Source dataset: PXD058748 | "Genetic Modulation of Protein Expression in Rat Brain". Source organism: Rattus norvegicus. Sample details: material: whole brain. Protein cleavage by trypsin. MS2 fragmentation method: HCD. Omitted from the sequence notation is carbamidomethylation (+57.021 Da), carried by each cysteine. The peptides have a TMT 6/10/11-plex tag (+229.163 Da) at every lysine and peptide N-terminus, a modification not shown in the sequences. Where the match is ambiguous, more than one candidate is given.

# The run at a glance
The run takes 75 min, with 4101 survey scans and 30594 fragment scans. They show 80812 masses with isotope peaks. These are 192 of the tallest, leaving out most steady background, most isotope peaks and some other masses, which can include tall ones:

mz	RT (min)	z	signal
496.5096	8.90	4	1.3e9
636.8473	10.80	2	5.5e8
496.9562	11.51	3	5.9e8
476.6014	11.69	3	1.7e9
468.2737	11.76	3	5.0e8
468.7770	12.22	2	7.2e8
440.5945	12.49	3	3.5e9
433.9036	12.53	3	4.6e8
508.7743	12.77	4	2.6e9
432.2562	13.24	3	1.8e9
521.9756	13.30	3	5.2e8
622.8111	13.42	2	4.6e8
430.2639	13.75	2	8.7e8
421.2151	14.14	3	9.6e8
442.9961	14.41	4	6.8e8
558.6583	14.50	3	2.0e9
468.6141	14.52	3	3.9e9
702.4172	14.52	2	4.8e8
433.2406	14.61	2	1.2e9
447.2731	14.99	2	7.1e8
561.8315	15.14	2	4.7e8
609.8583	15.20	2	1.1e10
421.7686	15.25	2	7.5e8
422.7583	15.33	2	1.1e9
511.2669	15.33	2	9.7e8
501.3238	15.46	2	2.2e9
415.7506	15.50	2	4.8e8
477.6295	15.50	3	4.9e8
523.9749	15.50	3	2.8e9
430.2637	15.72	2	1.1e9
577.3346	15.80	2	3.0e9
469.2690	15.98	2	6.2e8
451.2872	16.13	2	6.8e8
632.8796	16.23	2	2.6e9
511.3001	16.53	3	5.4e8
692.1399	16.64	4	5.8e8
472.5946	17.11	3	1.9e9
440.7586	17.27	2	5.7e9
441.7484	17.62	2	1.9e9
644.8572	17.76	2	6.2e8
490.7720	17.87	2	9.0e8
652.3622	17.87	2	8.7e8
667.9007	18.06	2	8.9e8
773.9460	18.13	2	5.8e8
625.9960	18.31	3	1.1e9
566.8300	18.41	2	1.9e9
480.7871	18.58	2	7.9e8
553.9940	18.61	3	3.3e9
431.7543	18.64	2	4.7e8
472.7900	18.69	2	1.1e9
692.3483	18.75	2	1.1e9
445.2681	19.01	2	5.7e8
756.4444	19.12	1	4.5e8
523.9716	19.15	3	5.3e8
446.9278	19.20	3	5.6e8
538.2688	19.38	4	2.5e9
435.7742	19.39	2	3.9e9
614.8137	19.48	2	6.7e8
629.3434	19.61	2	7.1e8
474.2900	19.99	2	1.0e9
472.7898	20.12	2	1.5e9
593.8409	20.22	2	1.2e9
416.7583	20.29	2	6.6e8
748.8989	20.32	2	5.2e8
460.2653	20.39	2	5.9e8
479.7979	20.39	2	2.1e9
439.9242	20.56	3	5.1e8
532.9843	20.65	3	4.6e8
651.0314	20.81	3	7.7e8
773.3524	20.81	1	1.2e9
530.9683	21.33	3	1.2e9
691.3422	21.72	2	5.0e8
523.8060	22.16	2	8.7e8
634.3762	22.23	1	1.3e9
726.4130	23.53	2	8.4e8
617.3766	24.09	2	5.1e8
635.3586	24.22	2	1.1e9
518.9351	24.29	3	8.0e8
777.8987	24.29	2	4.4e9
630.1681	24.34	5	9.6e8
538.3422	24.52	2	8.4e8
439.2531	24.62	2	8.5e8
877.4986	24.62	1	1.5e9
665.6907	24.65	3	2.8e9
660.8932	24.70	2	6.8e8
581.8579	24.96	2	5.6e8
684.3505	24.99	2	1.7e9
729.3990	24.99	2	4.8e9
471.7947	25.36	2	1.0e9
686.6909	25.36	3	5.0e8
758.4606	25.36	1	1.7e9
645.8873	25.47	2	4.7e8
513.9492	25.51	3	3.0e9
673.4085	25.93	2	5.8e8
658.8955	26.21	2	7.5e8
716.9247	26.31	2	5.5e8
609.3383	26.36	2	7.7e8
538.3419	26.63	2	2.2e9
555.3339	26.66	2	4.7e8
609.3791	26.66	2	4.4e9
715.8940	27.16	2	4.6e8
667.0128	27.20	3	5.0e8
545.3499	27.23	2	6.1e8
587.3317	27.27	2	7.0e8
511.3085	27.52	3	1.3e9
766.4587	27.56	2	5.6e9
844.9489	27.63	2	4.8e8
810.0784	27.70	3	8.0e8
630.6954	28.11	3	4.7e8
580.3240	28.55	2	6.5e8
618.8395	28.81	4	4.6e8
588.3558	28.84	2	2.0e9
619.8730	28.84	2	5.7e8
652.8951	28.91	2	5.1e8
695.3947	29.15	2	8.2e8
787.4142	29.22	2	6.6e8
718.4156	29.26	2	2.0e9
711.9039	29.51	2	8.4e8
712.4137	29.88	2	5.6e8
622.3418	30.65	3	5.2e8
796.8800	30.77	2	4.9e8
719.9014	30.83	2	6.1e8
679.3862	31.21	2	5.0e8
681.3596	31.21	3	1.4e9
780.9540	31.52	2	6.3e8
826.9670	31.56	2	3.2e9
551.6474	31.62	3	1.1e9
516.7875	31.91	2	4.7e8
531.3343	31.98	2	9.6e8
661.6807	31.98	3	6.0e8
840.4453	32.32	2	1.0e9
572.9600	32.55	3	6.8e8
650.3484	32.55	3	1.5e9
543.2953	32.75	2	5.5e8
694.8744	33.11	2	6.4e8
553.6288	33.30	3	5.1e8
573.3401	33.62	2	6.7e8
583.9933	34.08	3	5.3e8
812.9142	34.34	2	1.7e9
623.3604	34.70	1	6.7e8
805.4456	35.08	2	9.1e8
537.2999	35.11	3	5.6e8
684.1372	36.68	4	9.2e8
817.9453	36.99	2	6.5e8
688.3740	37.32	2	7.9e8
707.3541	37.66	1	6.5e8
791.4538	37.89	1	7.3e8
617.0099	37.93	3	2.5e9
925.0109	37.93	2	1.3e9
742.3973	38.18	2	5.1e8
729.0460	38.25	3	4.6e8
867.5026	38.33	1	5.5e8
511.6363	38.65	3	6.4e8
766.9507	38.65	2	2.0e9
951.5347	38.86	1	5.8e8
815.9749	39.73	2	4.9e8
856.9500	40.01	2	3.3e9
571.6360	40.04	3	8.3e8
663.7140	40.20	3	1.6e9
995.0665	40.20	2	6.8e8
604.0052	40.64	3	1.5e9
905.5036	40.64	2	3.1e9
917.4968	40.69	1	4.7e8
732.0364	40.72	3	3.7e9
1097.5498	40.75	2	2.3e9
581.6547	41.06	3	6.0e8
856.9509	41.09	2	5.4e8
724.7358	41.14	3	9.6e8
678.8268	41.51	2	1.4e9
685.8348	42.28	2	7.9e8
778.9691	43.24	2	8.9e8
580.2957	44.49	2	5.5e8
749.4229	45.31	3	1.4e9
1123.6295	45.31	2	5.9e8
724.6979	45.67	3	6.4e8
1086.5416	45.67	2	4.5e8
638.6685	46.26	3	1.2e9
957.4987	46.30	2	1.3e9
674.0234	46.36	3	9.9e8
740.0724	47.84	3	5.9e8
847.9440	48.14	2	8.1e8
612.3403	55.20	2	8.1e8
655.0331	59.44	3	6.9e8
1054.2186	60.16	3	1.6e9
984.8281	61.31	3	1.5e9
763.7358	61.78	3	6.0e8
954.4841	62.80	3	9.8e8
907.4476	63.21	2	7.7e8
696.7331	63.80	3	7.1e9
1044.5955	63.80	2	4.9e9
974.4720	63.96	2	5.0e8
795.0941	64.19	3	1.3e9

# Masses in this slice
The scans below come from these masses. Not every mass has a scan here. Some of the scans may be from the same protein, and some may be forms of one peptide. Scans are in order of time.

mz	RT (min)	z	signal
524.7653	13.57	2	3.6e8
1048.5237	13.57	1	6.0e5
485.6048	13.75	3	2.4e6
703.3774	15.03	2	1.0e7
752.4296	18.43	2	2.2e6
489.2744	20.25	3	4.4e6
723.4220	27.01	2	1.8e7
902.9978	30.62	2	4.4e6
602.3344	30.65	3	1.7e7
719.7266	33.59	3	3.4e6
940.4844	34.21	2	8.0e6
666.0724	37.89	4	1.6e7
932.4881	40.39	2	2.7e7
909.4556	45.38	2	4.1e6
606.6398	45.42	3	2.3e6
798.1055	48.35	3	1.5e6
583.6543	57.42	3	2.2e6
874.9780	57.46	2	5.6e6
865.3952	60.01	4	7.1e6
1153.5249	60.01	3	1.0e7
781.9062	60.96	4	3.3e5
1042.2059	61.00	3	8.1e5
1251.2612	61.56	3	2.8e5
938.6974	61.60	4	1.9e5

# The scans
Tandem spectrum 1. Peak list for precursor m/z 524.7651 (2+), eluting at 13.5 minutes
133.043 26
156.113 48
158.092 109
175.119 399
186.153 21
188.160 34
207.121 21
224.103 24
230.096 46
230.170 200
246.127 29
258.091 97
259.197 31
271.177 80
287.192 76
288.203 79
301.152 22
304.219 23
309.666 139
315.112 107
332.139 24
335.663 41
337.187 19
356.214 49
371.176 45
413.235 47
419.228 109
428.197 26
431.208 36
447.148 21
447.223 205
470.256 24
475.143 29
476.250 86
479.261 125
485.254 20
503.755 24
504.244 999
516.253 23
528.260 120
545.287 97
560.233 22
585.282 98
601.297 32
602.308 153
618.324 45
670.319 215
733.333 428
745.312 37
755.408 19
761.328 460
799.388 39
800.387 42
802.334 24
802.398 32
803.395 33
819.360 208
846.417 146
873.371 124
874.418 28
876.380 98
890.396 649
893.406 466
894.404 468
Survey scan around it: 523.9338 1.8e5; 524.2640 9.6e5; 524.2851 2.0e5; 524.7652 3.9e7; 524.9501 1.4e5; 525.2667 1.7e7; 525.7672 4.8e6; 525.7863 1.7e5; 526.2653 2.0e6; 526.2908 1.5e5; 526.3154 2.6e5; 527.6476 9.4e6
Sequence: GCGPCLR
Probability: 99%
From: Thioredoxin-like protein 1 (Txnl1, Q920J4)
What each peak is:
133.043 26 imm C(cam)
156.113 48 ?
158.092 109 y1-NH3+
175.119 399 y1+
186.153 21 ?
188.160 34 ?
207.121 21 ?
224.103 24 ?
230.096 46 int PC-CO
230.170 200 whole tag
246.127 29 ?
258.091 97 int PC
259.197 31 a1+
271.177 80 y2-NH3+
287.192 76 b1+
288.203 79 y2+
301.152 22 ?
304.219 23 ?
309.666 139 ?
315.112 107 int CGP
332.139 24 ?
335.663 41 ?
337.187 19 ?
356.214 49 ?
371.176 45 int PCL
413.235 47 ?
419.228 109 a2+
428.197 26 int GPCL
431.208 36 y3-NH3+
447.148 21 ?
447.223 205 b2+
470.256 24 ?
475.143 29 int CGPC
476.250 86 a3+
479.261 125 ?
485.254 20 ?
503.755 24 ?
504.244 999 b3+
516.253 23 prec-NH3++
528.260 120 y4-NH3+
545.287 97 y4+
560.233 22 ?
585.282 98 y5-NH3+
601.297 32 b4+
602.308 153 y5+
618.324 45 ?
670.319 215 ?
733.333 428 a5+
745.312 37 y6-NH3+
755.408 19 ?
761.328 460 b5+
799.388 39 ?
800.387 42 ?
802.334 24 ?
802.398 32 ?
803.395 33 ?
819.360 208 ?
846.417 146 a6+
873.371 124 ?
874.418 28 b6+
876.380 98 ?
890.396 649 ?
893.406 466 ?
894.404 468 ?

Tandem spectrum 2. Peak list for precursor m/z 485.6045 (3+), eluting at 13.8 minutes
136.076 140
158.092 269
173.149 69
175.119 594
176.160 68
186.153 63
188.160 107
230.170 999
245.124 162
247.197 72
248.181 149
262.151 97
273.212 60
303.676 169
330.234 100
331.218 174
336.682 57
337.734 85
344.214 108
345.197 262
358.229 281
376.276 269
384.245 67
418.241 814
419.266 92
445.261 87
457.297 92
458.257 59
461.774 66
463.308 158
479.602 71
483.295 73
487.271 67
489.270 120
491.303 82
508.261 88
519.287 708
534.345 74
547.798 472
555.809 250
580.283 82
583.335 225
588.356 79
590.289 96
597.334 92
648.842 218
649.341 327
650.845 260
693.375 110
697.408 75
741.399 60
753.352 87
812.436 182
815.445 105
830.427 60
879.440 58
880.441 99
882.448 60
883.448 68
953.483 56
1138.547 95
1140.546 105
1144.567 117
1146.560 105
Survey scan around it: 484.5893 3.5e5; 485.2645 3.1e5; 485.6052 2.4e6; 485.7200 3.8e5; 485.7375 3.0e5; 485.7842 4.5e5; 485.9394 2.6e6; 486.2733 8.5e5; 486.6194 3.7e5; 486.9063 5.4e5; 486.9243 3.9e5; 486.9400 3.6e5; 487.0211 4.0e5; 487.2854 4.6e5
Sequence: DKYGDGVSR
Probability: 99%
From: Solute carrier family 12 member 4 (Slc12a4, Q63632)
What each peak is:
136.076 140 imm Y
158.092 269 y1-NH3+
173.149 69 ?
175.119 594 y1+
176.160 68 ?
186.153 63 ?
188.160 107 ?
230.170 999 whole tag
245.124 162 y2-NH3+
247.197 72 ?
248.181 149 ?
262.151 97 y2+
273.212 60 ?
303.676 169 ?
330.234 100 ?
331.218 174 ?
336.682 57 ?
337.734 85 ?
344.214 108 ?
345.197 262 b1+
358.229 281 ?
376.276 269 ?
384.245 67 ?
418.241 814 y4+
419.266 92 ?
445.261 87 ?
457.297 92 ?
458.257 59 ?
461.774 66 b4++
463.308 158 ?
479.602 71 prec-H2O+++
483.295 73 ?
487.271 67 ?
489.270 120 ?
491.303 82 ?
508.261 88 ?
519.287 708 b5++
534.345 74 ?
547.798 472 b6++
555.809 250 y8++
580.283 82 ?
583.335 225 ?
588.356 79 ?
590.289 96 y6+
597.334 92 b7++
648.842 218 ?
649.341 327 ?
650.845 260 ?
693.375 110 int KYGD
697.408 75 ?
741.399 60 ?
753.352 87 y7+
812.436 182 ?
815.445 105 ?
830.427 60 ?
879.440 58 ?
880.441 99 ?
882.448 60 ?
883.448 68 ?
953.483 56 ?
1138.547 95 ?
1140.546 105 ?
1144.567 117 ?
1146.560 105 ?

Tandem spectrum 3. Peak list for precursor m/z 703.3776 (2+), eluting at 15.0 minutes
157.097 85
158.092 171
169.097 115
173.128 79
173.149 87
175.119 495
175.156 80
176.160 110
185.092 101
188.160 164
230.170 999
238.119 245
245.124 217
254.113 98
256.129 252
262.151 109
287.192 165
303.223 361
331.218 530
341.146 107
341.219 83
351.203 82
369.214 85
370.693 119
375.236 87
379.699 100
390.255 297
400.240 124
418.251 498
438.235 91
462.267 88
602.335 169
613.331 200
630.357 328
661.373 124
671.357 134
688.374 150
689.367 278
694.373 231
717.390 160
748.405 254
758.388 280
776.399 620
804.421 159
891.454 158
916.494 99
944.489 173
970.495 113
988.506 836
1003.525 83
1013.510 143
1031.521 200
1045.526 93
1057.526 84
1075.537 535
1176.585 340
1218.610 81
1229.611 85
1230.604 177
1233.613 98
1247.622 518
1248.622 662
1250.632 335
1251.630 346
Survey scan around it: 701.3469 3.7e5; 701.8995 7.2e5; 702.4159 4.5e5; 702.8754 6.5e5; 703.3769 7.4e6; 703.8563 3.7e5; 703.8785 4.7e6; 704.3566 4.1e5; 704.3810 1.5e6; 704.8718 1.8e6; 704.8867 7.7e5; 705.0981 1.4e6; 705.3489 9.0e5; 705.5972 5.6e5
Sequence: TSPSSSPASLSR
Probability: 99%
From: Choline-phosphate cytidylyltransferase A (Pcyt1a, P19836)
What each peak is:
157.097 85 int SP-CO
158.092 171 y1-NH3+
169.097 115 int PA
173.128 79 ?
173.149 87 ?
175.119 495 y1+
175.156 80 ?
176.160 110 ?
185.092 101 int SP
188.160 164 ?
230.170 999 whole tag
238.119 245 int SPA-H2O
245.124 217 y2-NH3+
254.113 98 ?
256.129 252 int SPA
262.151 109 y2+
287.192 165 ?
303.223 361 a1+
331.218 530 b1+
341.146 107 ?
341.219 83 ?
351.203 82 ?
369.214 85 int PASL
370.693 119 ?
375.236 87 y3+
379.699 100 ?
390.255 297 a2+
400.240 124 b2-H2O+
418.251 498 b2+
438.235 91 ?
462.267 88 y4+
602.335 169 b4+
613.331 200 y6-NH3+
630.357 328 y6+
661.373 124 a5+
671.357 134 b5-H2O+
688.374 150 ?
689.367 278 b5+
694.373 231 prec-H2O++
717.390 160 y7+
748.405 254 a6+
758.388 280 b6-H2O+
776.399 620 b6+
804.421 159 y8+
891.454 158 y9+
916.494 99 a8+
944.489 173 b8+
970.495 113 y10-H2O+
988.506 836 y10+
1003.525 83 a9+
1013.510 143 b9-H2O+
1031.521 200 b9+
1045.526 93 ?
1057.526 84 y11-H2O+
1075.537 535 y11+
1176.585 340 ?
1218.610 81 ?
1229.611 85 ?
1230.604 177 ?
1233.613 98 ?
1247.622 518 ?
1248.622 662 ?
1250.632 335 ?
1251.630 346 ?

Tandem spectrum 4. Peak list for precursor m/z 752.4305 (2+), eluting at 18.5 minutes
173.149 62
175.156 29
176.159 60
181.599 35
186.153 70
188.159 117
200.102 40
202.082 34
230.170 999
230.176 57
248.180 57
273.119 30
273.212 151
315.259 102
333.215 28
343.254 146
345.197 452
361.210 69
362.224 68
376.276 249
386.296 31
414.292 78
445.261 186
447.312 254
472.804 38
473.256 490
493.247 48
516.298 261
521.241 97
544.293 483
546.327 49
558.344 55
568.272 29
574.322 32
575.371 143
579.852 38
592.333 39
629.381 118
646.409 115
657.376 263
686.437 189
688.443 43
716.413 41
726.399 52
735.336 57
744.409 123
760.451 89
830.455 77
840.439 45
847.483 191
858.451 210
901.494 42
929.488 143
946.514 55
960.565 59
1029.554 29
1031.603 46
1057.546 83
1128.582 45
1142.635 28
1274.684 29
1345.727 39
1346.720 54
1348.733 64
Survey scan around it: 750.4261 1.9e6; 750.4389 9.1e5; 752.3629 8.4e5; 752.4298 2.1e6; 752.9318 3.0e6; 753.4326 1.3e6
Sequence: DQALSNAQAK
Probability: 99%
From: Angiomotin (Amot, A0A0G2JX94)
What each peak is:
173.149 62 ?
175.156 29 ?
176.159 60 ?
181.599 35 ?
186.153 70 ?
188.159 117 ?
200.102 40 int QA
202.082 34 int SN
230.170 999 whole tag
230.176 57 ?
248.180 57 ?
273.119 30 int SNA
273.212 151 ?
315.259 102 ?
333.215 28 ?
343.254 146 ?
345.197 452 b1+
361.210 69 ?
362.224 68 ?
376.276 249 y1+
386.296 31 ?
414.292 78 ?
445.261 186 a2+
447.312 254 y2+
472.804 38 ?
473.256 490 b2+
493.247 48 ?
516.298 261 ?
521.241 97 ?
544.293 483 b3+
546.327 49 ?
558.344 55 y3-NH3+
568.272 29 ?
574.322 32 ?
575.371 143 y3+
579.852 38 ?
592.333 39 ?
629.381 118 y4-NH3+
646.409 115 y4+
657.376 263 b4+
686.437 189 ?
688.443 43 ?
716.413 41 a5+
726.399 52 b5-H2O+
735.336 57 ?
744.409 123 b5+
760.451 89 y5+
830.455 77 y6-NH3+
840.439 45 b6-H2O+
847.483 191 y6+
858.451 210 b6+
901.494 42 a7+
929.488 143 b7+
946.514 55 ?
960.565 59 y7+
1029.554 29 a8+
1031.603 46 y8+
1057.546 83 b8+
1128.582 45 b9+
1142.635 28 y9-NH3+
1274.684 29 ?
1345.727 39 ?
1346.720 54 ?
1348.733 64 ?

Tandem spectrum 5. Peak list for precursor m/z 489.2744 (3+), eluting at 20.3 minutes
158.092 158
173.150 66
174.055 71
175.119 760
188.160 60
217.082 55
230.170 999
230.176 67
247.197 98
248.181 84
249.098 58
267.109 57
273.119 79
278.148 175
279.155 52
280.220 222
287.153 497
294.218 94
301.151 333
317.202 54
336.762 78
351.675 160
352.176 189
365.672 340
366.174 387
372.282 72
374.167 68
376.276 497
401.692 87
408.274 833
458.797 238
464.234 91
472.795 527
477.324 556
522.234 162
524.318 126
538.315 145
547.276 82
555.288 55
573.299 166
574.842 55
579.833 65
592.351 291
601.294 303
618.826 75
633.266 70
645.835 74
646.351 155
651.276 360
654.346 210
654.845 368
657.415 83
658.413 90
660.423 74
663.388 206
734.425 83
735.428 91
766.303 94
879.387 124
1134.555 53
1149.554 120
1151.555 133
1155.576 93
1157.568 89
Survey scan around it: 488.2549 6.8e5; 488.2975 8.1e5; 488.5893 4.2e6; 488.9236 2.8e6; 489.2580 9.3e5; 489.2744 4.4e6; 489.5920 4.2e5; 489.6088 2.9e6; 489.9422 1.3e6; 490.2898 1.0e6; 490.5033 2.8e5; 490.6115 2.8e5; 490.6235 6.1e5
Sequence: KLDEMTDR
Probability: 99%
From: Probable ATP-dependent RNA helicase DDX23 (Ddx23, A6KC96)
What each peak is:
158.092 158 y1-NH3+
173.150 66 ?
174.055 71 ?
175.119 760 y1+
188.160 60 ?
217.082 55 ?
230.170 999 whole tag
230.176 67 ?
247.197 98 ?
248.181 84 ?
249.098 58 ?
267.109 57 ?
273.119 79 y2-NH3+
278.148 175 ?
279.155 52 ?
280.220 222 ?
287.153 497 ?
294.218 94 b1++
301.151 333 ?
317.202 54 ?
336.762 78 ?
351.675 160 ?
352.176 189 ?
365.672 340 ?
366.174 387 ?
372.282 72 ?
374.167 68 y3-NH3+
376.276 497 ?
401.692 87 ?
408.274 833 b3++
458.797 238 ?
464.234 91 ?
472.795 527 b4++
477.324 556 ?
522.234 162 y4+
524.318 126 ?
538.315 145 b5++
547.276 82 ?
555.288 55 ?
573.299 166 ?
574.842 55 ?
579.833 65 b6-H2O++
592.351 291 ?
601.294 303 ?
618.826 75 ?
633.266 70 y5-H2O+
645.835 74 ?
646.351 155 b7++
651.276 360 y5+
654.346 210 ?
654.845 368 ?
657.415 83 ?
658.413 90 ?
660.423 74 ?
663.388 206 ?
734.425 83 ?
735.428 91 ?
766.303 94 y6+
879.387 124 y7+
1134.555 53 ?
1149.554 120 ?
1151.555 133 ?
1155.576 93 ?
1157.568 89 ?

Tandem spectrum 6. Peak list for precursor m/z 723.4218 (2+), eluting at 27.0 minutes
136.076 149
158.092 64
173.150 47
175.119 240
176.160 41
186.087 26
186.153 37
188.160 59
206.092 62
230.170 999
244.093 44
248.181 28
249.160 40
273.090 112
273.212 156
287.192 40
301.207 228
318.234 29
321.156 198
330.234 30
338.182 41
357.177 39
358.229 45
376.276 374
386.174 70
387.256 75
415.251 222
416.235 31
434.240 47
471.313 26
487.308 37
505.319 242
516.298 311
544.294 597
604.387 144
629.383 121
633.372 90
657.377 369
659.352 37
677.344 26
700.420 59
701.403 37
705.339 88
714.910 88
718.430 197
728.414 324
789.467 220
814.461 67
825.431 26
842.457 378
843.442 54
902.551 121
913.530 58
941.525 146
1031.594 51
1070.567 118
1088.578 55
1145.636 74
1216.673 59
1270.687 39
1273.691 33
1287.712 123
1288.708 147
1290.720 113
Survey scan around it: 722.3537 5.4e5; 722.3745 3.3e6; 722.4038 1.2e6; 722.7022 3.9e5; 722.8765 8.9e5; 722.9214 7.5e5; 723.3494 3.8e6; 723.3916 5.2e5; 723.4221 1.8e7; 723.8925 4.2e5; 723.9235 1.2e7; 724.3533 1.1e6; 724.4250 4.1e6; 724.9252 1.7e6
Sequence: ANELANVEK
Probability: 99%
From: SMCR8-C9orf72 complex subunit (Smcr8, D3ZJR6)
What each peak is:
136.076 149 ?
158.092 64 int AN-CO
173.150 47 ?
175.119 240 ?
176.160 41 ?
186.087 26 int AN
186.153 37 ?
188.160 59 ?
206.092 62 ?
230.170 999 whole tag
244.093 44 int NE
248.181 28 ?
249.160 40 ?
273.090 112 ?
273.212 156 a1+
287.192 40 ?
301.207 228 b1+
318.234 29 ?
321.156 198 ?
330.234 30 ?
338.182 41 ?
357.177 39 int NEL
358.229 45 ?
376.276 374 y1+
386.174 70 ?
387.256 75 a2+
415.251 222 b2+
416.235 31 ?
434.240 47 ?
471.313 26 ?
487.308 37 y2-H2O+
505.319 242 y2+
516.298 311 y7++
544.294 597 b3+
604.387 144 y3+
629.383 121 a4+
633.372 90 ?
657.377 369 b4+
659.352 37 ?
677.344 26 ?
700.420 59 y4-H2O+
701.403 37 y4-NH3+
705.339 88 ?
714.910 88 prec-NH3++
718.430 197 y4+
728.414 324 b5+
789.467 220 y5+
814.461 67 a6+
825.431 26 b6-NH3+
842.457 378 b6+
843.442 54 ?
902.551 121 y6+
913.530 58 a7+
941.525 146 b7+
1031.594 51 y7+
1070.567 118 b8+
1088.578 55 ?
1145.636 74 y8+
1216.673 59 ?
1270.687 39 ?
1273.691 33 ?
1287.712 123 ?
1288.708 147 ?
1290.720 113 ?

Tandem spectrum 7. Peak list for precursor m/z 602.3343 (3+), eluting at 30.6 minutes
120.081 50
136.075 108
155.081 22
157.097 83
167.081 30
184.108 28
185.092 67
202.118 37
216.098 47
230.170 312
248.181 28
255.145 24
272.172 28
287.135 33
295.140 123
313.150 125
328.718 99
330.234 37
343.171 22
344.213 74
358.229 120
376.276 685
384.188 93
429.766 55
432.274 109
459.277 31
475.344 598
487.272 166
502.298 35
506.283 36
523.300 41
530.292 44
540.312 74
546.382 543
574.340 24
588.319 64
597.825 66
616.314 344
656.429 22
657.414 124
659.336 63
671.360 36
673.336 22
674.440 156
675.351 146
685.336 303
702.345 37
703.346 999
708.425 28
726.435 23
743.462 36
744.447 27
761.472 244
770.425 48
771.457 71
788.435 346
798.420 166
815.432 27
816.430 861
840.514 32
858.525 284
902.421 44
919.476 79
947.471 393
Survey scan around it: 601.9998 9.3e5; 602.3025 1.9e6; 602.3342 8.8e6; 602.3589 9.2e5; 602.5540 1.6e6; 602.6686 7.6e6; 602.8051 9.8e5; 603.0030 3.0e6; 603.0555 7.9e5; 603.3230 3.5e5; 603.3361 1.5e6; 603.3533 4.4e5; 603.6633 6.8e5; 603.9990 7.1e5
Sequence: QEESLMPSQAVK
Probability: 99%
From: EH domain-containing protein 1 (Ehd1, Q641Z6)
What each peak is:
120.081 50 ?
136.075 108 ?
155.081 22 ?
157.097 83 int PS-CO
167.081 30 int PS-H2O
184.108 28 ?
185.092 67 int PS
202.118 37 ?
216.098 47 int SQ
230.170 312 whole tag
248.181 28 ?
255.145 24 ?
272.172 28 ?
287.135 33 int SQA
295.140 123 int PSQ-H2O
313.150 125 int PSQ
328.718 99 ?
330.234 37 a1+
343.171 22 ?
344.213 74 ?
358.229 120 b1+
376.276 685 y1+
384.188 93 int PSQA
429.766 55 y6++
432.274 109 ?
459.277 31 a2+
475.344 598 y2+
487.272 166 b2+
502.298 35 ?
506.283 36 ?
523.300 41 ?
530.292 44 ?
540.312 74 ?
546.382 543 y3+
574.340 24 ?
588.319 64 a3+
597.825 66 ?
616.314 344 b3+
656.429 22 y4-H2O+
657.414 124 y4-NH3+
659.336 63 ?
671.360 36 ?
673.336 22 ?
674.440 156 y4+
675.351 146 a4+
685.336 303 b4-H2O+
702.345 37 ?
703.346 999 b4+
708.425 28 ?
726.435 23 ?
743.462 36 y5-H2O+
744.447 27 y5-NH3+
761.472 244 y5+
770.425 48 ?
771.457 71 ?
788.435 346 a5+
798.420 166 b5-H2O+
815.432 27 ?
816.430 861 b5+
840.514 32 y6-H2O+
858.525 284 y6+
902.421 44 ?
919.476 79 a6+
947.471 393 b6+

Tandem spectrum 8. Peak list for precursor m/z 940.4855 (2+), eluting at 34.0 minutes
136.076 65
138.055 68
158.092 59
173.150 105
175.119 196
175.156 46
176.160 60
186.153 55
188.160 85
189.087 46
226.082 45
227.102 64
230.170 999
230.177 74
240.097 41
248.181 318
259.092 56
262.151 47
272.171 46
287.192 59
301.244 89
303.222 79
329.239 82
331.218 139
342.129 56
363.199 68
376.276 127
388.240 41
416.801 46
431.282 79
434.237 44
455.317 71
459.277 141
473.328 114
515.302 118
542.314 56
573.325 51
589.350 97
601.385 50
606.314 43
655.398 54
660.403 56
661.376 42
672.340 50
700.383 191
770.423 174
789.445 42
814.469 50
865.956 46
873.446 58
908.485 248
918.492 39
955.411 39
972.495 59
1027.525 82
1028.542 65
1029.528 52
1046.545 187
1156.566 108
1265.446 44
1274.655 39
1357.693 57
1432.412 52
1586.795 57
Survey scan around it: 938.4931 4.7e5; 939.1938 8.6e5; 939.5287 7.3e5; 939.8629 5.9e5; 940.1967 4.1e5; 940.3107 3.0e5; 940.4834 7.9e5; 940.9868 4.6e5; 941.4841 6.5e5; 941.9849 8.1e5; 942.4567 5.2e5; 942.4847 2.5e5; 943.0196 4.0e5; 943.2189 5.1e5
Sequence: TQM[Oxidation]LDQEELLASTR
Probability: 99%
From: Kinesin-1 heavy chain (Kif5b, Q2PQA9)
What each peak is:
136.076 65 ?
138.055 68 ?
158.092 59 y1-NH3+
173.150 105 ?
175.119 196 y1+
175.156 46 ?
176.160 60 ?
186.153 55 ?
188.160 85 ?
189.087 46 ?
226.082 45 ?
227.102 64 ?
230.170 999 whole tag
230.177 74 ?
240.097 41 ?
248.181 318 ?
259.092 56 ?
262.151 47 ?
272.171 46 ?
287.192 59 ?
301.244 89 ?
303.222 79 a1+
329.239 82 ?
331.218 139 b1+
342.129 56 ?
363.199 68 y3+
376.276 127 ?
388.240 41 ?
416.801 46 ?
431.282 79 a2+
434.237 44 y4+
455.317 71 ?
459.277 141 b2+
473.328 114 ?
515.302 118 ?
542.314 56 b3-CH4SO+
573.325 51 ?
589.350 97 ?
601.385 50 ?
606.314 43 b3+
655.398 54 b4-CH4SO+
660.403 56 y6+
661.376 42 ?
672.340 50 ?
700.383 191 ?
770.423 174 b5-CH4SO+
789.445 42 y7+
814.469 50 ?
865.956 46 ?
873.446 58 ?
908.485 248 prec-CH4SO++
918.492 39 y8+
955.411 39 ?
972.495 59 ?
1027.525 82 b7-CH4SO+
1028.542 65 y9-H2O+
1029.528 52 y9-NH3+
1046.545 187 y9+
1156.566 108 b8-CH4SO+
1265.446 44 ?
1274.655 39 y11+
1357.693 57 y12-CH4SO+
1432.412 52 ?
1586.795 57 b12-H2O+

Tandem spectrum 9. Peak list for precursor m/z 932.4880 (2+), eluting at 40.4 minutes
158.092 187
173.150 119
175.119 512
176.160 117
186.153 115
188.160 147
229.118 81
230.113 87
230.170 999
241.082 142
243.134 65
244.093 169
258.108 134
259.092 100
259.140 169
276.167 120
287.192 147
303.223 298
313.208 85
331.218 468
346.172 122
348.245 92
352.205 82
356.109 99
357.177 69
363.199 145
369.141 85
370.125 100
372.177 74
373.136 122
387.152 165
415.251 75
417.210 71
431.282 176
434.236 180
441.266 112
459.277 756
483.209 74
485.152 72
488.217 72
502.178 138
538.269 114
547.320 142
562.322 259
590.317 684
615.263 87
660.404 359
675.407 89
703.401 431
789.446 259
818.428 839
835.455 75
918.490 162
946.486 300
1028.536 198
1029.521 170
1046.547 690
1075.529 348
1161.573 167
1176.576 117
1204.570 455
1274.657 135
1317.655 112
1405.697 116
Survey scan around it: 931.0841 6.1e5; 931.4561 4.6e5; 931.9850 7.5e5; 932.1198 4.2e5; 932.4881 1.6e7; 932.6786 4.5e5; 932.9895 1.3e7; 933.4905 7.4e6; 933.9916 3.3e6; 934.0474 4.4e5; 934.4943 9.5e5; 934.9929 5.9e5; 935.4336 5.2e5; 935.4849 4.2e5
Against scan 8, the neutral mass is about 15.99 Da lighter. Recurring here: that scan's y1+, y3+, y4+, y6+, y7+, y8+, y9+ and y11+. Shifted by that mass: scan 8's b3+ to 590.317.
Sequence: TQMLDQEELLASTR
Probability: 99%
From: Kinesin-1 heavy chain (Kif5b, Q2PQA9)
What each peak is:
158.092 187 y1-NH3+
173.150 119 ?
175.119 512 y1+
176.160 117 ?
186.153 115 ?
188.160 147 ?
229.118 81 int LD
230.113 87 int QE-CO
230.170 999 whole tag
241.082 142 int EE-H2O
243.134 65 int EL
244.093 169 int DQ
258.108 134 int QE
259.092 100 int EE
259.140 169 y2-NH3+
276.167 120 y2+
287.192 147 ?
303.223 298 a1+
313.208 85 ?
331.218 468 b1+
346.172 122 y3-NH3+
348.245 92 ?
352.205 82 ?
356.109 99 ?
357.177 69 int LDQ
363.199 145 y3+
369.141 85 int QEE-H2O
370.125 100 ?
372.177 74 int EEL
373.136 122 int DQE
387.152 165 int QEE
415.251 75 ?
417.210 71 y4-NH3+
431.282 176 a2+
434.236 180 y4+
441.266 112 b2-H2O+
459.277 756 b2+
483.209 74 ?
485.152 72 ?
488.217 72 int QMLD
502.178 138 int DQEE
538.269 114 ?
547.320 142 y5+
562.322 259 a3+
590.317 684 b3+
615.263 87 ?
660.404 359 y6+
675.407 89 a4+
703.401 431 b4+
789.446 259 y7+
818.428 839 b5+
835.455 75 ?
918.490 162 y8+
946.486 300 b6+
1028.536 198 y9-H2O+
1029.521 170 y9-NH3+
1046.547 690 y9+
1075.529 348 b7+
1161.573 167 y10+
1176.576 117 a8+
1204.570 455 b8+
1274.657 135 y11+
1317.655 112 b9+
1405.697 116 y12+

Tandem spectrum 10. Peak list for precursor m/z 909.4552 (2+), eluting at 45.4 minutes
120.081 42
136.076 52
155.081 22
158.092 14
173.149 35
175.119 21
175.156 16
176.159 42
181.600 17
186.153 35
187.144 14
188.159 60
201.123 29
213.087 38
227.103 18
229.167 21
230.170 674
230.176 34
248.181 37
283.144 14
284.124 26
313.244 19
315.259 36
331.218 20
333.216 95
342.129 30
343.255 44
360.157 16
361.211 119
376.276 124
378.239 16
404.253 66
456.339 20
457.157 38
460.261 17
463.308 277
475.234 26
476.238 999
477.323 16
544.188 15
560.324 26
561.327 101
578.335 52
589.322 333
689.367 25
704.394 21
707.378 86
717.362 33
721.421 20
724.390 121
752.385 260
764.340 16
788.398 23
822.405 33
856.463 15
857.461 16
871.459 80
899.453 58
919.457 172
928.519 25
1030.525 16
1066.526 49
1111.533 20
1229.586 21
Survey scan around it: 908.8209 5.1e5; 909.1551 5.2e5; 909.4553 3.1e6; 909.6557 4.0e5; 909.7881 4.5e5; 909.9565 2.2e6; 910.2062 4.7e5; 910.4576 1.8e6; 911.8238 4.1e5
Sequence: MDIYFPDEDSK
Probability: 99%
From: Kynurenine formamidase (Afmid, M0RC77)
What each peak is:
120.081 42 imm F
136.076 52 imm Y
155.081 22 ?
158.092 14 ?
173.149 35 ?
175.119 21 ?
175.156 16 ?
176.159 42 ?
181.600 17 ?
186.153 35 ?
187.144 14 ?
188.159 60 ?
201.123 29 ?
213.087 38 int PD
227.103 18 ?
229.167 21 ?
230.170 674 whole tag
230.176 34 ?
248.181 37 ?
283.144 14 ?
284.124 26 ?
313.244 19 ?
315.259 36 ?
331.218 20 ?
333.216 95 a1+
342.129 30 int PDE
343.255 44 ?
360.157 16 int FPD
361.211 119 b1+
376.276 124 y1+
378.239 16 ?
404.253 66 ?
456.339 20 ?
457.157 38 int PDED
460.261 17 ?
463.308 277 y2+
475.234 26 ?
476.238 999 b2+
477.323 16 ?
544.188 15 int PDEDS
560.324 26 y3-H2O+
561.327 101 a3+
578.335 52 y3+
589.322 333 b3+
689.367 25 y4-H2O+
704.394 21 ?
707.378 86 y4+
717.362 33 ?
721.421 20 ?
724.390 121 a4+
752.385 260 b4+
764.340 16 ?
788.398 23 ?
822.405 33 y5+
856.463 15 ?
857.461 16 ?
871.459 80 a5+
899.453 58 b5+
919.457 172 y6+
928.519 25 ?
1030.525 16 ?
1066.526 49 y7+
1111.533 20 b7+
1229.586 21 y8+

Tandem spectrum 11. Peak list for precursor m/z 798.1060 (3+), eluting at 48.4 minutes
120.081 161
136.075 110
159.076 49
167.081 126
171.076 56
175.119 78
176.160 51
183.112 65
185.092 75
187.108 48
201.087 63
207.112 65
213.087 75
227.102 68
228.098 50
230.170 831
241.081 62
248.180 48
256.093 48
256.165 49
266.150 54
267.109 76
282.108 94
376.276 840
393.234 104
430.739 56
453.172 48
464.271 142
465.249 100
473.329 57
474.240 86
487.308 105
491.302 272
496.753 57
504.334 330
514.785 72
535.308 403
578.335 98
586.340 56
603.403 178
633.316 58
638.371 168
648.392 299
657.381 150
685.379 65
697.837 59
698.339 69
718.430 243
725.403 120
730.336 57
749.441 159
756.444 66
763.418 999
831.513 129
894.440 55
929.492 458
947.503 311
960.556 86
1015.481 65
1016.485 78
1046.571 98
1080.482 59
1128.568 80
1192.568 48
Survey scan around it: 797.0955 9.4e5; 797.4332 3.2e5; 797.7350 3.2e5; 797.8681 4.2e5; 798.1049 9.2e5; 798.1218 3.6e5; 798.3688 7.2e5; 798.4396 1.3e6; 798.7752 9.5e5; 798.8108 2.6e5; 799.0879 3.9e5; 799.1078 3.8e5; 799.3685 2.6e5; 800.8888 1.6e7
Sequence: YAAIDPSVVSAEELDVQK
Probability: 99%
From: Maspardin (Spg21, Q5XIC4)
What each peak is:
120.081 161 ?
136.075 110 imm Y
159.076 49 int SA
167.081 126 int PS-H2O
171.076 56 ?
175.119 78 ?
176.160 51 ?
183.112 65 ?
185.092 75 int PS
187.108 48 int SV
201.087 63 int AE
207.112 65 ?
213.087 75 int DP
227.102 68 ?
228.098 50 ?
230.170 831 whole tag
241.081 62 ?
248.180 48 ?
256.093 48 ?
256.165 49 int AAI
266.150 54 ?
267.109 76 ?
282.108 94 ?
376.276 840 y1+
393.234 104 b1+
430.739 56 ?
453.172 48 ?
464.271 142 b2+
465.249 100 ?
473.329 57 ?
474.240 86 ?
487.308 105 y2-NH3+
491.302 272 ?
496.753 57 ?
504.334 330 y2+
514.785 72 ?
535.308 403 b3+
578.335 98 ?
586.340 56 ?
603.403 178 y3+
633.316 58 ?
638.371 168 ?
648.392 299 b4+
657.381 150 ?
685.379 65 ?
697.837 59 ?
698.339 69 ?
718.430 243 y4+
725.403 120 ?
730.336 57 ?
749.441 159 ?
756.444 66 ?
763.418 999 b5+
831.513 129 y5+
894.440 55 ?
929.492 458 ?
947.503 311 b7+
960.556 86 y6+
1015.481 65 ?
1016.485 78 ?
1046.571 98 b8+
1080.482 59 ?
1128.568 80 ?
1192.568 48 ?

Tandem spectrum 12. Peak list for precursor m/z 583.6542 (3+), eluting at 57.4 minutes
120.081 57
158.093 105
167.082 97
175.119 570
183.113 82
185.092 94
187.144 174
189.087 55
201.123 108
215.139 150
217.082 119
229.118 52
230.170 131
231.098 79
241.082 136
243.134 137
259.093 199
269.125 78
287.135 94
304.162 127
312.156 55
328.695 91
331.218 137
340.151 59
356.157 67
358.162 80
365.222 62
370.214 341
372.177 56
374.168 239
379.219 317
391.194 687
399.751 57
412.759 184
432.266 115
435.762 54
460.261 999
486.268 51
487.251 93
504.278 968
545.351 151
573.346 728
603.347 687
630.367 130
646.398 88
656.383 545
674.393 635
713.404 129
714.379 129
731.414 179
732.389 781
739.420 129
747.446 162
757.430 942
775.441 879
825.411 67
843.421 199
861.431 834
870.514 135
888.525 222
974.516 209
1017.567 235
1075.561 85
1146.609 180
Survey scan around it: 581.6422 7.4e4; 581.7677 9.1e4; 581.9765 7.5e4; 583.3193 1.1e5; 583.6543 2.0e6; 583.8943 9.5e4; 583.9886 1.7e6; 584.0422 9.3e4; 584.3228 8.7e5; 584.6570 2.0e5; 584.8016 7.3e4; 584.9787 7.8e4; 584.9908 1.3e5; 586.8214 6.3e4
Sequence: TELTTLEEVLSER
Probability: 99%
From: Protein tweety homolog 1 (Ttyh1, P0C5X8)
What each peak is:
120.081 57 ?
158.093 105 y1-NH3+
167.082 97 ?
175.119 570 y1+
183.113 82 int LS-H2O
185.092 94 ?
187.144 174 int LT-CO
189.087 55 int SE-CO
201.123 108 int LS
215.139 150 int LT
217.082 119 int SE
229.118 52 int EV
230.170 131 whole tag
231.098 79 int EE-CO
241.082 136 int EE-H2O
243.134 137 int EL
259.093 199 int EE
269.125 78 ?
287.135 94 y2-NH3+
304.162 127 y2+
312.156 55 ?
328.695 91 ?
331.218 137 b1+
340.151 59 int EEV-H2O
356.157 67 ?
358.162 80 int EEV
365.222 62 ?
370.214 341 ?
372.177 56 int LEE
374.168 239 y3-NH3+
379.219 317 ?
391.194 687 y3+
399.751 57 ?
412.759 184 ?
432.266 115 a2+
435.762 54 ?
460.261 999 b2+
486.268 51 y4-H2O+
487.251 93 y4-NH3+
504.278 968 y4+
545.351 151 a3+
573.346 728 b3+
603.347 687 y5+
630.367 130 ?
646.398 88 a4+
656.383 545 b4-H2O+
674.393 635 b4+
713.404 129 ?
714.379 129 y6-H2O+
731.414 179 ?
732.389 781 y6+
739.420 129 ?
747.446 162 a5+
757.430 942 b5-H2O+
775.441 879 b5+
825.411 67 ?
843.421 199 y7-H2O+
861.431 834 y7+
870.514 135 b6-H2O+
888.525 222 b6+
974.516 209 y8+
1017.567 235 b7+
1075.561 85 y9+
1146.609 180 b8+

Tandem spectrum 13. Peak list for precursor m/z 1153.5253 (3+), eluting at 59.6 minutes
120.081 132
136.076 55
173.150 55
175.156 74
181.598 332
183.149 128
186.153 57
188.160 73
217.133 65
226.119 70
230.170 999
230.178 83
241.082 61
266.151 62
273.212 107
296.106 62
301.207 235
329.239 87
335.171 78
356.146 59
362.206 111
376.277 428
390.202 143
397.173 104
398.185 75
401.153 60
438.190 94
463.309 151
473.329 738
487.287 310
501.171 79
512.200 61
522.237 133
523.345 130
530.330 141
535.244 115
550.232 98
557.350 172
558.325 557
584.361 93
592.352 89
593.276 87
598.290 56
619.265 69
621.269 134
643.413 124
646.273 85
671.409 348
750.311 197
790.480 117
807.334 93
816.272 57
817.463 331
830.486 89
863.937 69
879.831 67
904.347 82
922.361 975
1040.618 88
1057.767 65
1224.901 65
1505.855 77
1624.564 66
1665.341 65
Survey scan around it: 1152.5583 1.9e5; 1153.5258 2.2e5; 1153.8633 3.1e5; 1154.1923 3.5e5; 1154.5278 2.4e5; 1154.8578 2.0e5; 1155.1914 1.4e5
Sequence: AWALFPPSDDYDDTDDDDPFNPQESK
Probability: 90%
From: Protein tweety homolog 1 (Ttyh1, P0C5X8)
What each peak is:
120.081 132 imm F
136.076 55 imm Y
173.150 55 ?
175.156 74 ?
181.598 332 ?
183.149 128 ?
186.153 57 ?
188.160 73 ?
217.133 65 ?
226.119 70 ?
230.170 999 whole tag
230.178 83 ?
241.082 61 ?
266.151 62 ?
273.212 107 a1+
296.106 62 ?
301.207 235 b1+
329.239 87 ?
335.171 78 ?
356.146 59 ?
362.206 111 ?
376.277 428 y1+
390.202 143 ?
397.173 104 int PPSD
398.185 75 ?
401.153 60 ?
438.190 94 ?
463.309 151 y2+
473.329 738 ?
487.287 310 b2+
501.171 79 ?
512.200 61 int PPSDD
522.237 133 ?
523.345 130 ?
530.330 141 a3+
535.244 115 ?
550.232 98 ?
557.350 172 ?
558.325 557 b3+
584.361 93 ?
592.352 89 y3+
593.276 87 ?
598.290 56 ?
619.265 69 ?
621.269 134 ?
643.413 124 a4+
646.273 85 ?
671.409 348 b4+
750.311 197 ?
790.480 117 ?
807.334 93 ?
816.272 57 ?
817.463 331 y5+
830.486 89 ?
863.937 69 ?
879.831 67 ?
904.347 82 ?
922.361 975 ?
1040.618 88 ?
1057.767 65 ?
1224.901 65 ?
1505.855 77 ?
1624.564 66 ?
1665.341 65 ?

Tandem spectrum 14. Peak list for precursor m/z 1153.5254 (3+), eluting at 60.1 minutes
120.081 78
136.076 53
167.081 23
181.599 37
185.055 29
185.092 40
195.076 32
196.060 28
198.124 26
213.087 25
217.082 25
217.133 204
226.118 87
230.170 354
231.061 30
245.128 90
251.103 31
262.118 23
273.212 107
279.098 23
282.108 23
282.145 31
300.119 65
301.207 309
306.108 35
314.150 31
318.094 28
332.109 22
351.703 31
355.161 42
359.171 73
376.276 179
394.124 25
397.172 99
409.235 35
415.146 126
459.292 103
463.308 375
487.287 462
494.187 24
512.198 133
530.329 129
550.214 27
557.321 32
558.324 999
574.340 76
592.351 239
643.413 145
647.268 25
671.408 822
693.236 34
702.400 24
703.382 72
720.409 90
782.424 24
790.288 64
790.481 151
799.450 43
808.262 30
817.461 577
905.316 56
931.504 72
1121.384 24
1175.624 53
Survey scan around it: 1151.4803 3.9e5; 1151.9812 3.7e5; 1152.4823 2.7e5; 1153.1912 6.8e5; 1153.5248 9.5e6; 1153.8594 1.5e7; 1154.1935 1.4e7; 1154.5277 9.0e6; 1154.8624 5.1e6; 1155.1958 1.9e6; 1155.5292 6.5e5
The same precursor as scan 13 and at about the same time. Recurring here: scan 13's b1+, b2+, b3+, b4+, y1+, y2+, y3+ and y5+.
Sequence: AWALFPPSDDYDDTDDDDPFNPQESK
Probability: 90%
From: Protein tweety homolog 1 (Ttyh1, P0C5X8)
What each peak is:
120.081 78 imm F
136.076 53 imm Y
167.081 23 int PS-H2O
181.599 37 ?
185.055 29 ?
185.092 40 int PS
195.076 32 ?
196.060 28 ?
198.124 26 int PQ-CO
213.087 25 int DP
217.082 25 int DT
217.133 204 int FP-CO
226.118 87 int PQ
230.170 354 whole tag
231.061 30 int DD
245.128 90 int FP
251.103 31 int DY-CO
262.118 23 int FN
273.212 107 a1+
279.098 23 int DY
282.108 23 int PSD-H2O
282.145 31 int PPS
300.119 65 int PSD
301.207 309 b1+
306.108 35 ?
314.150 31 ?
318.094 28 int SDD
332.109 22 int DDT
351.703 31 y4-H2O++
355.161 42 int PQE
359.171 73 int PFN
376.276 179 y1+
394.124 25 int DDY
397.172 99 int PPSD
409.235 35 y5++
415.146 126 int PSDD
459.292 103 a2+
463.308 375 y2+
487.287 462 b2+
494.187 24 ?
512.198 133 int PPSDD
530.329 129 a3+
550.214 27 ?
557.321 32 ?
558.324 999 b3+
574.340 76 y3-H2O+
592.351 239 y3+
643.413 145 a4+
647.268 25 ?
671.408 822 b4+
693.236 34 int PSDDYD
702.400 24 y4-H2O+
703.382 72 y4-NH3+
720.409 90 y4+
782.424 24 ?
790.288 64 ?
790.481 151 ?
799.450 43 y5-H2O+
808.262 30 ?
817.461 577 y5+
905.316 56 ?
931.504 72 y6+
1121.384 24 ?
1175.624 53 y8+

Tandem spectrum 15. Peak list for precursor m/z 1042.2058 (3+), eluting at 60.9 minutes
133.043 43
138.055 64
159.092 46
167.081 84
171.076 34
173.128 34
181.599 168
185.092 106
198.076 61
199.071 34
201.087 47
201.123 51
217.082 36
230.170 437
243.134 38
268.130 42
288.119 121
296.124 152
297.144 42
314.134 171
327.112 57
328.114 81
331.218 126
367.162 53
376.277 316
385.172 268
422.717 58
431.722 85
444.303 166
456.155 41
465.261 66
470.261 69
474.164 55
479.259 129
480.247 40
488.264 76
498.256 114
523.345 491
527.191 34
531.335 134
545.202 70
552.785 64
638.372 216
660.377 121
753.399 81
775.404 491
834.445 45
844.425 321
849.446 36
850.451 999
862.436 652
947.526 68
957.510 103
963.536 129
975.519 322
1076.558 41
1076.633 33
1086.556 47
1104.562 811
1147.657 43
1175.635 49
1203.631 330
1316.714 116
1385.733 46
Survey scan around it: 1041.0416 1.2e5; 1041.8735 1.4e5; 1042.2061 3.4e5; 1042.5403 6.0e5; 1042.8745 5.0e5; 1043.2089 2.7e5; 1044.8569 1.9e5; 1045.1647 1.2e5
Sequence: TISEDSIEVLSTCPSEALIPDDFK
Probability: 99%
From: SMCR8-C9orf72 complex subunit (Smcr8, D3ZJR6)
What each peak is:
133.043 43 imm C(cam)
138.055 64 ?
159.092 46 ?
167.081 84 int PS-H2O
171.076 34 ?
173.128 34 int IS-CO
181.599 168 ?
185.092 106 int PS
198.076 61 ?
199.071 34 int SE-H2O
201.087 47 int EA
201.123 51 int IS
217.082 36 int SE
230.170 437 whole tag
243.134 38 int IE
268.130 42 ?
288.119 121 int SEA
296.124 152 int PSE-H2O
297.144 42 ?
314.134 171 int PSE
327.112 57 ?
328.114 81 int PDD
331.218 126 b1+
367.162 53 ?
376.277 316 y1+
385.172 268 int PSEA
422.717 58 ?
431.722 85 ?
444.303 166 b2+
456.155 41 ?
465.261 66 ?
470.261 69 ?
474.164 55 int CPSE
479.259 129 ?
480.247 40 ?
488.264 76 ?
498.256 114 int PSEAL
523.345 491 y2+
527.191 34 ?
531.335 134 b3+
545.202 70 ?
552.785 64 ?
638.372 216 y3+
660.377 121 b4+
753.399 81 y4+
775.404 491 b5+
834.445 45 a6+
844.425 321 b6-H2O+
849.446 36 ?
850.451 999 y5+
862.436 652 b6+
947.526 68 a7+
957.510 103 b7-H2O+
963.536 129 y6+
975.519 322 b7+
1076.558 41 ?
1076.633 33 ?
1086.556 47 b8-H2O+
1104.562 811 b8+
1147.657 43 y8+
1175.635 49 a9+
1203.631 330 b9+
1316.714 116 b10+
1385.733 46 b11-H2O+

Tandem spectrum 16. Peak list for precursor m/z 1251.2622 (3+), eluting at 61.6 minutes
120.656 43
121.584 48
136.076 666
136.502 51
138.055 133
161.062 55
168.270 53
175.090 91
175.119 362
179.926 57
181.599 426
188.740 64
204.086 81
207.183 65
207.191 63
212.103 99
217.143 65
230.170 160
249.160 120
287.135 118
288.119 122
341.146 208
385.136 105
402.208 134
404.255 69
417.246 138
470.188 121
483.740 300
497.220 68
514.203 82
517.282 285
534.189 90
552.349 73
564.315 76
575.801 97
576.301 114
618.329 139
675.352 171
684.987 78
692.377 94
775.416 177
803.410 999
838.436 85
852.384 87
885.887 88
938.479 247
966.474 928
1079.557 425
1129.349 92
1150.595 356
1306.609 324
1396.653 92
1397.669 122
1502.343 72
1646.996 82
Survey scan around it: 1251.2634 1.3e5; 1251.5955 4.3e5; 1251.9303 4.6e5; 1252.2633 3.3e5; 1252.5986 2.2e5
Sequence: GTETGQYLAMDTEGLLYGSQTPNEECLFLER
Probability: 90%
From: Fibroblast growth factor 1 (Fgf1, P61149)
What each peak is:
120.656 43 ?
121.584 48 ?
136.076 666 imm Y
136.502 51 ?
138.055 133 ?
161.062 55 ?
168.270 53 ?
175.090 91 ?
175.119 362 y1+
179.926 57 ?
181.599 426 ?
188.740 64 ?
204.086 81 ?
207.183 65 ?
207.191 63 ?
212.103 99 int PN
217.143 65 ?
230.170 160 whole tag
249.160 120 ?
287.135 118 y2-NH3+
288.119 122 int ETG
341.146 208 int PNE
385.136 105 ?
402.208 134 ?
404.255 69 ?
417.246 138 y3+
470.188 121 int PNEE
483.740 300 y7++
497.220 68 ?
514.203 82 ?
517.282 285 b3+
534.189 90 ?
552.349 73 ?
564.315 76 y4+
575.801 97 ?
576.301 114 ?
618.329 139 b4+
675.352 171 b5+
684.987 78 ?
692.377 94 ?
775.416 177 a6+
803.410 999 b6+
838.436 85 ?
852.384 87 ?
885.887 88 ?
938.479 247 a7+
966.474 928 b7+
1079.557 425 b8+
1129.349 92 ?
1150.595 356 b9+
1306.609 324 y10+
1396.653 92 b11+
1397.669 122 ?
1502.343 72 ?
1646.996 82 ?

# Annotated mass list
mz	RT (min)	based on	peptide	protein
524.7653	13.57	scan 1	GCGPCLR	Txnl1
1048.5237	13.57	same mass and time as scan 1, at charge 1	GCGPCLR	Txnl1
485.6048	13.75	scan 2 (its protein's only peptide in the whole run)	DKYGDGVSR	Slc12a4 (rests on one peptide)
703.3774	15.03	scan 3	TSPSSSPASLSR	Pcyt1a
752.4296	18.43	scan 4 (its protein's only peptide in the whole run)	DQALSNAQAK	Amot (rests on one peptide)
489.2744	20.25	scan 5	KLDEMTDR	Ddx23
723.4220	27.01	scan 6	ANELANVEK	Smcr8
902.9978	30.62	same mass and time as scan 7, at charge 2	QEESLMPSQAVK	Ehd1
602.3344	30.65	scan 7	QEESLMPSQAVK	Ehd1
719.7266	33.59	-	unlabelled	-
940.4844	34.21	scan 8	TQM[Oxidation]LDQEELLASTR	Kif5b
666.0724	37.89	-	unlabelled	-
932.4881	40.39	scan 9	TQMLDQEELLASTR	Kif5b
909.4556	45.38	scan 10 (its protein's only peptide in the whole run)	MDIYFPDEDSK	Afmid (rests on one peptide)
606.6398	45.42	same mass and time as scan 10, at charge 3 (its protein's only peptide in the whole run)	MDIYFPDEDSK	Afmid (rests on one peptide)
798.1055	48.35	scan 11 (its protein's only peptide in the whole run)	YAAIDPSVVSAEELDVQK	Spg21 (rests on one peptide)
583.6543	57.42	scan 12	TELTTLEEVLSER	Ttyh1
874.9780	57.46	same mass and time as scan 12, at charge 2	TELTTLEEVLSER	Ttyh1
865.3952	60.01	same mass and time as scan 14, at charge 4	AWALFPPSDDYDDTDDDDPFNPQESK	Ttyh1
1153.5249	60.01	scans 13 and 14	AWALFPPSDDYDDTDDDDPFNPQESK	Ttyh1
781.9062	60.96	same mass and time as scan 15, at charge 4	TISEDSIEVLSTCPSEALIPDDFK	Smcr8
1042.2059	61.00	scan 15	TISEDSIEVLSTCPSEALIPDDFK	Smcr8
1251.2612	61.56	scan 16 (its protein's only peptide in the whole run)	GTETGQYLAMDTEGLLYGSQTPNEECLFLER	Fgf1 (rests on one peptide)
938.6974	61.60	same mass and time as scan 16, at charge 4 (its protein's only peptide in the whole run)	GTETGQYLAMDTEGLLYGSQTPNEECLFLER	Fgf1 (rests on one peptide)

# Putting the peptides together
- Scans 6 and 15: 2 peptides of SMCR8-C9orf72 complex subunit (Smcr8, D3ZJR6). These scans cover residues 233-241 and 510-533 of its 935 residues.
- Scans 12, 13 and 14: 2 peptides of Protein tweety homolog 1 (Ttyh1, P0C5X8). These scans cover residues 153-165 and 416-441 of its 450 residues.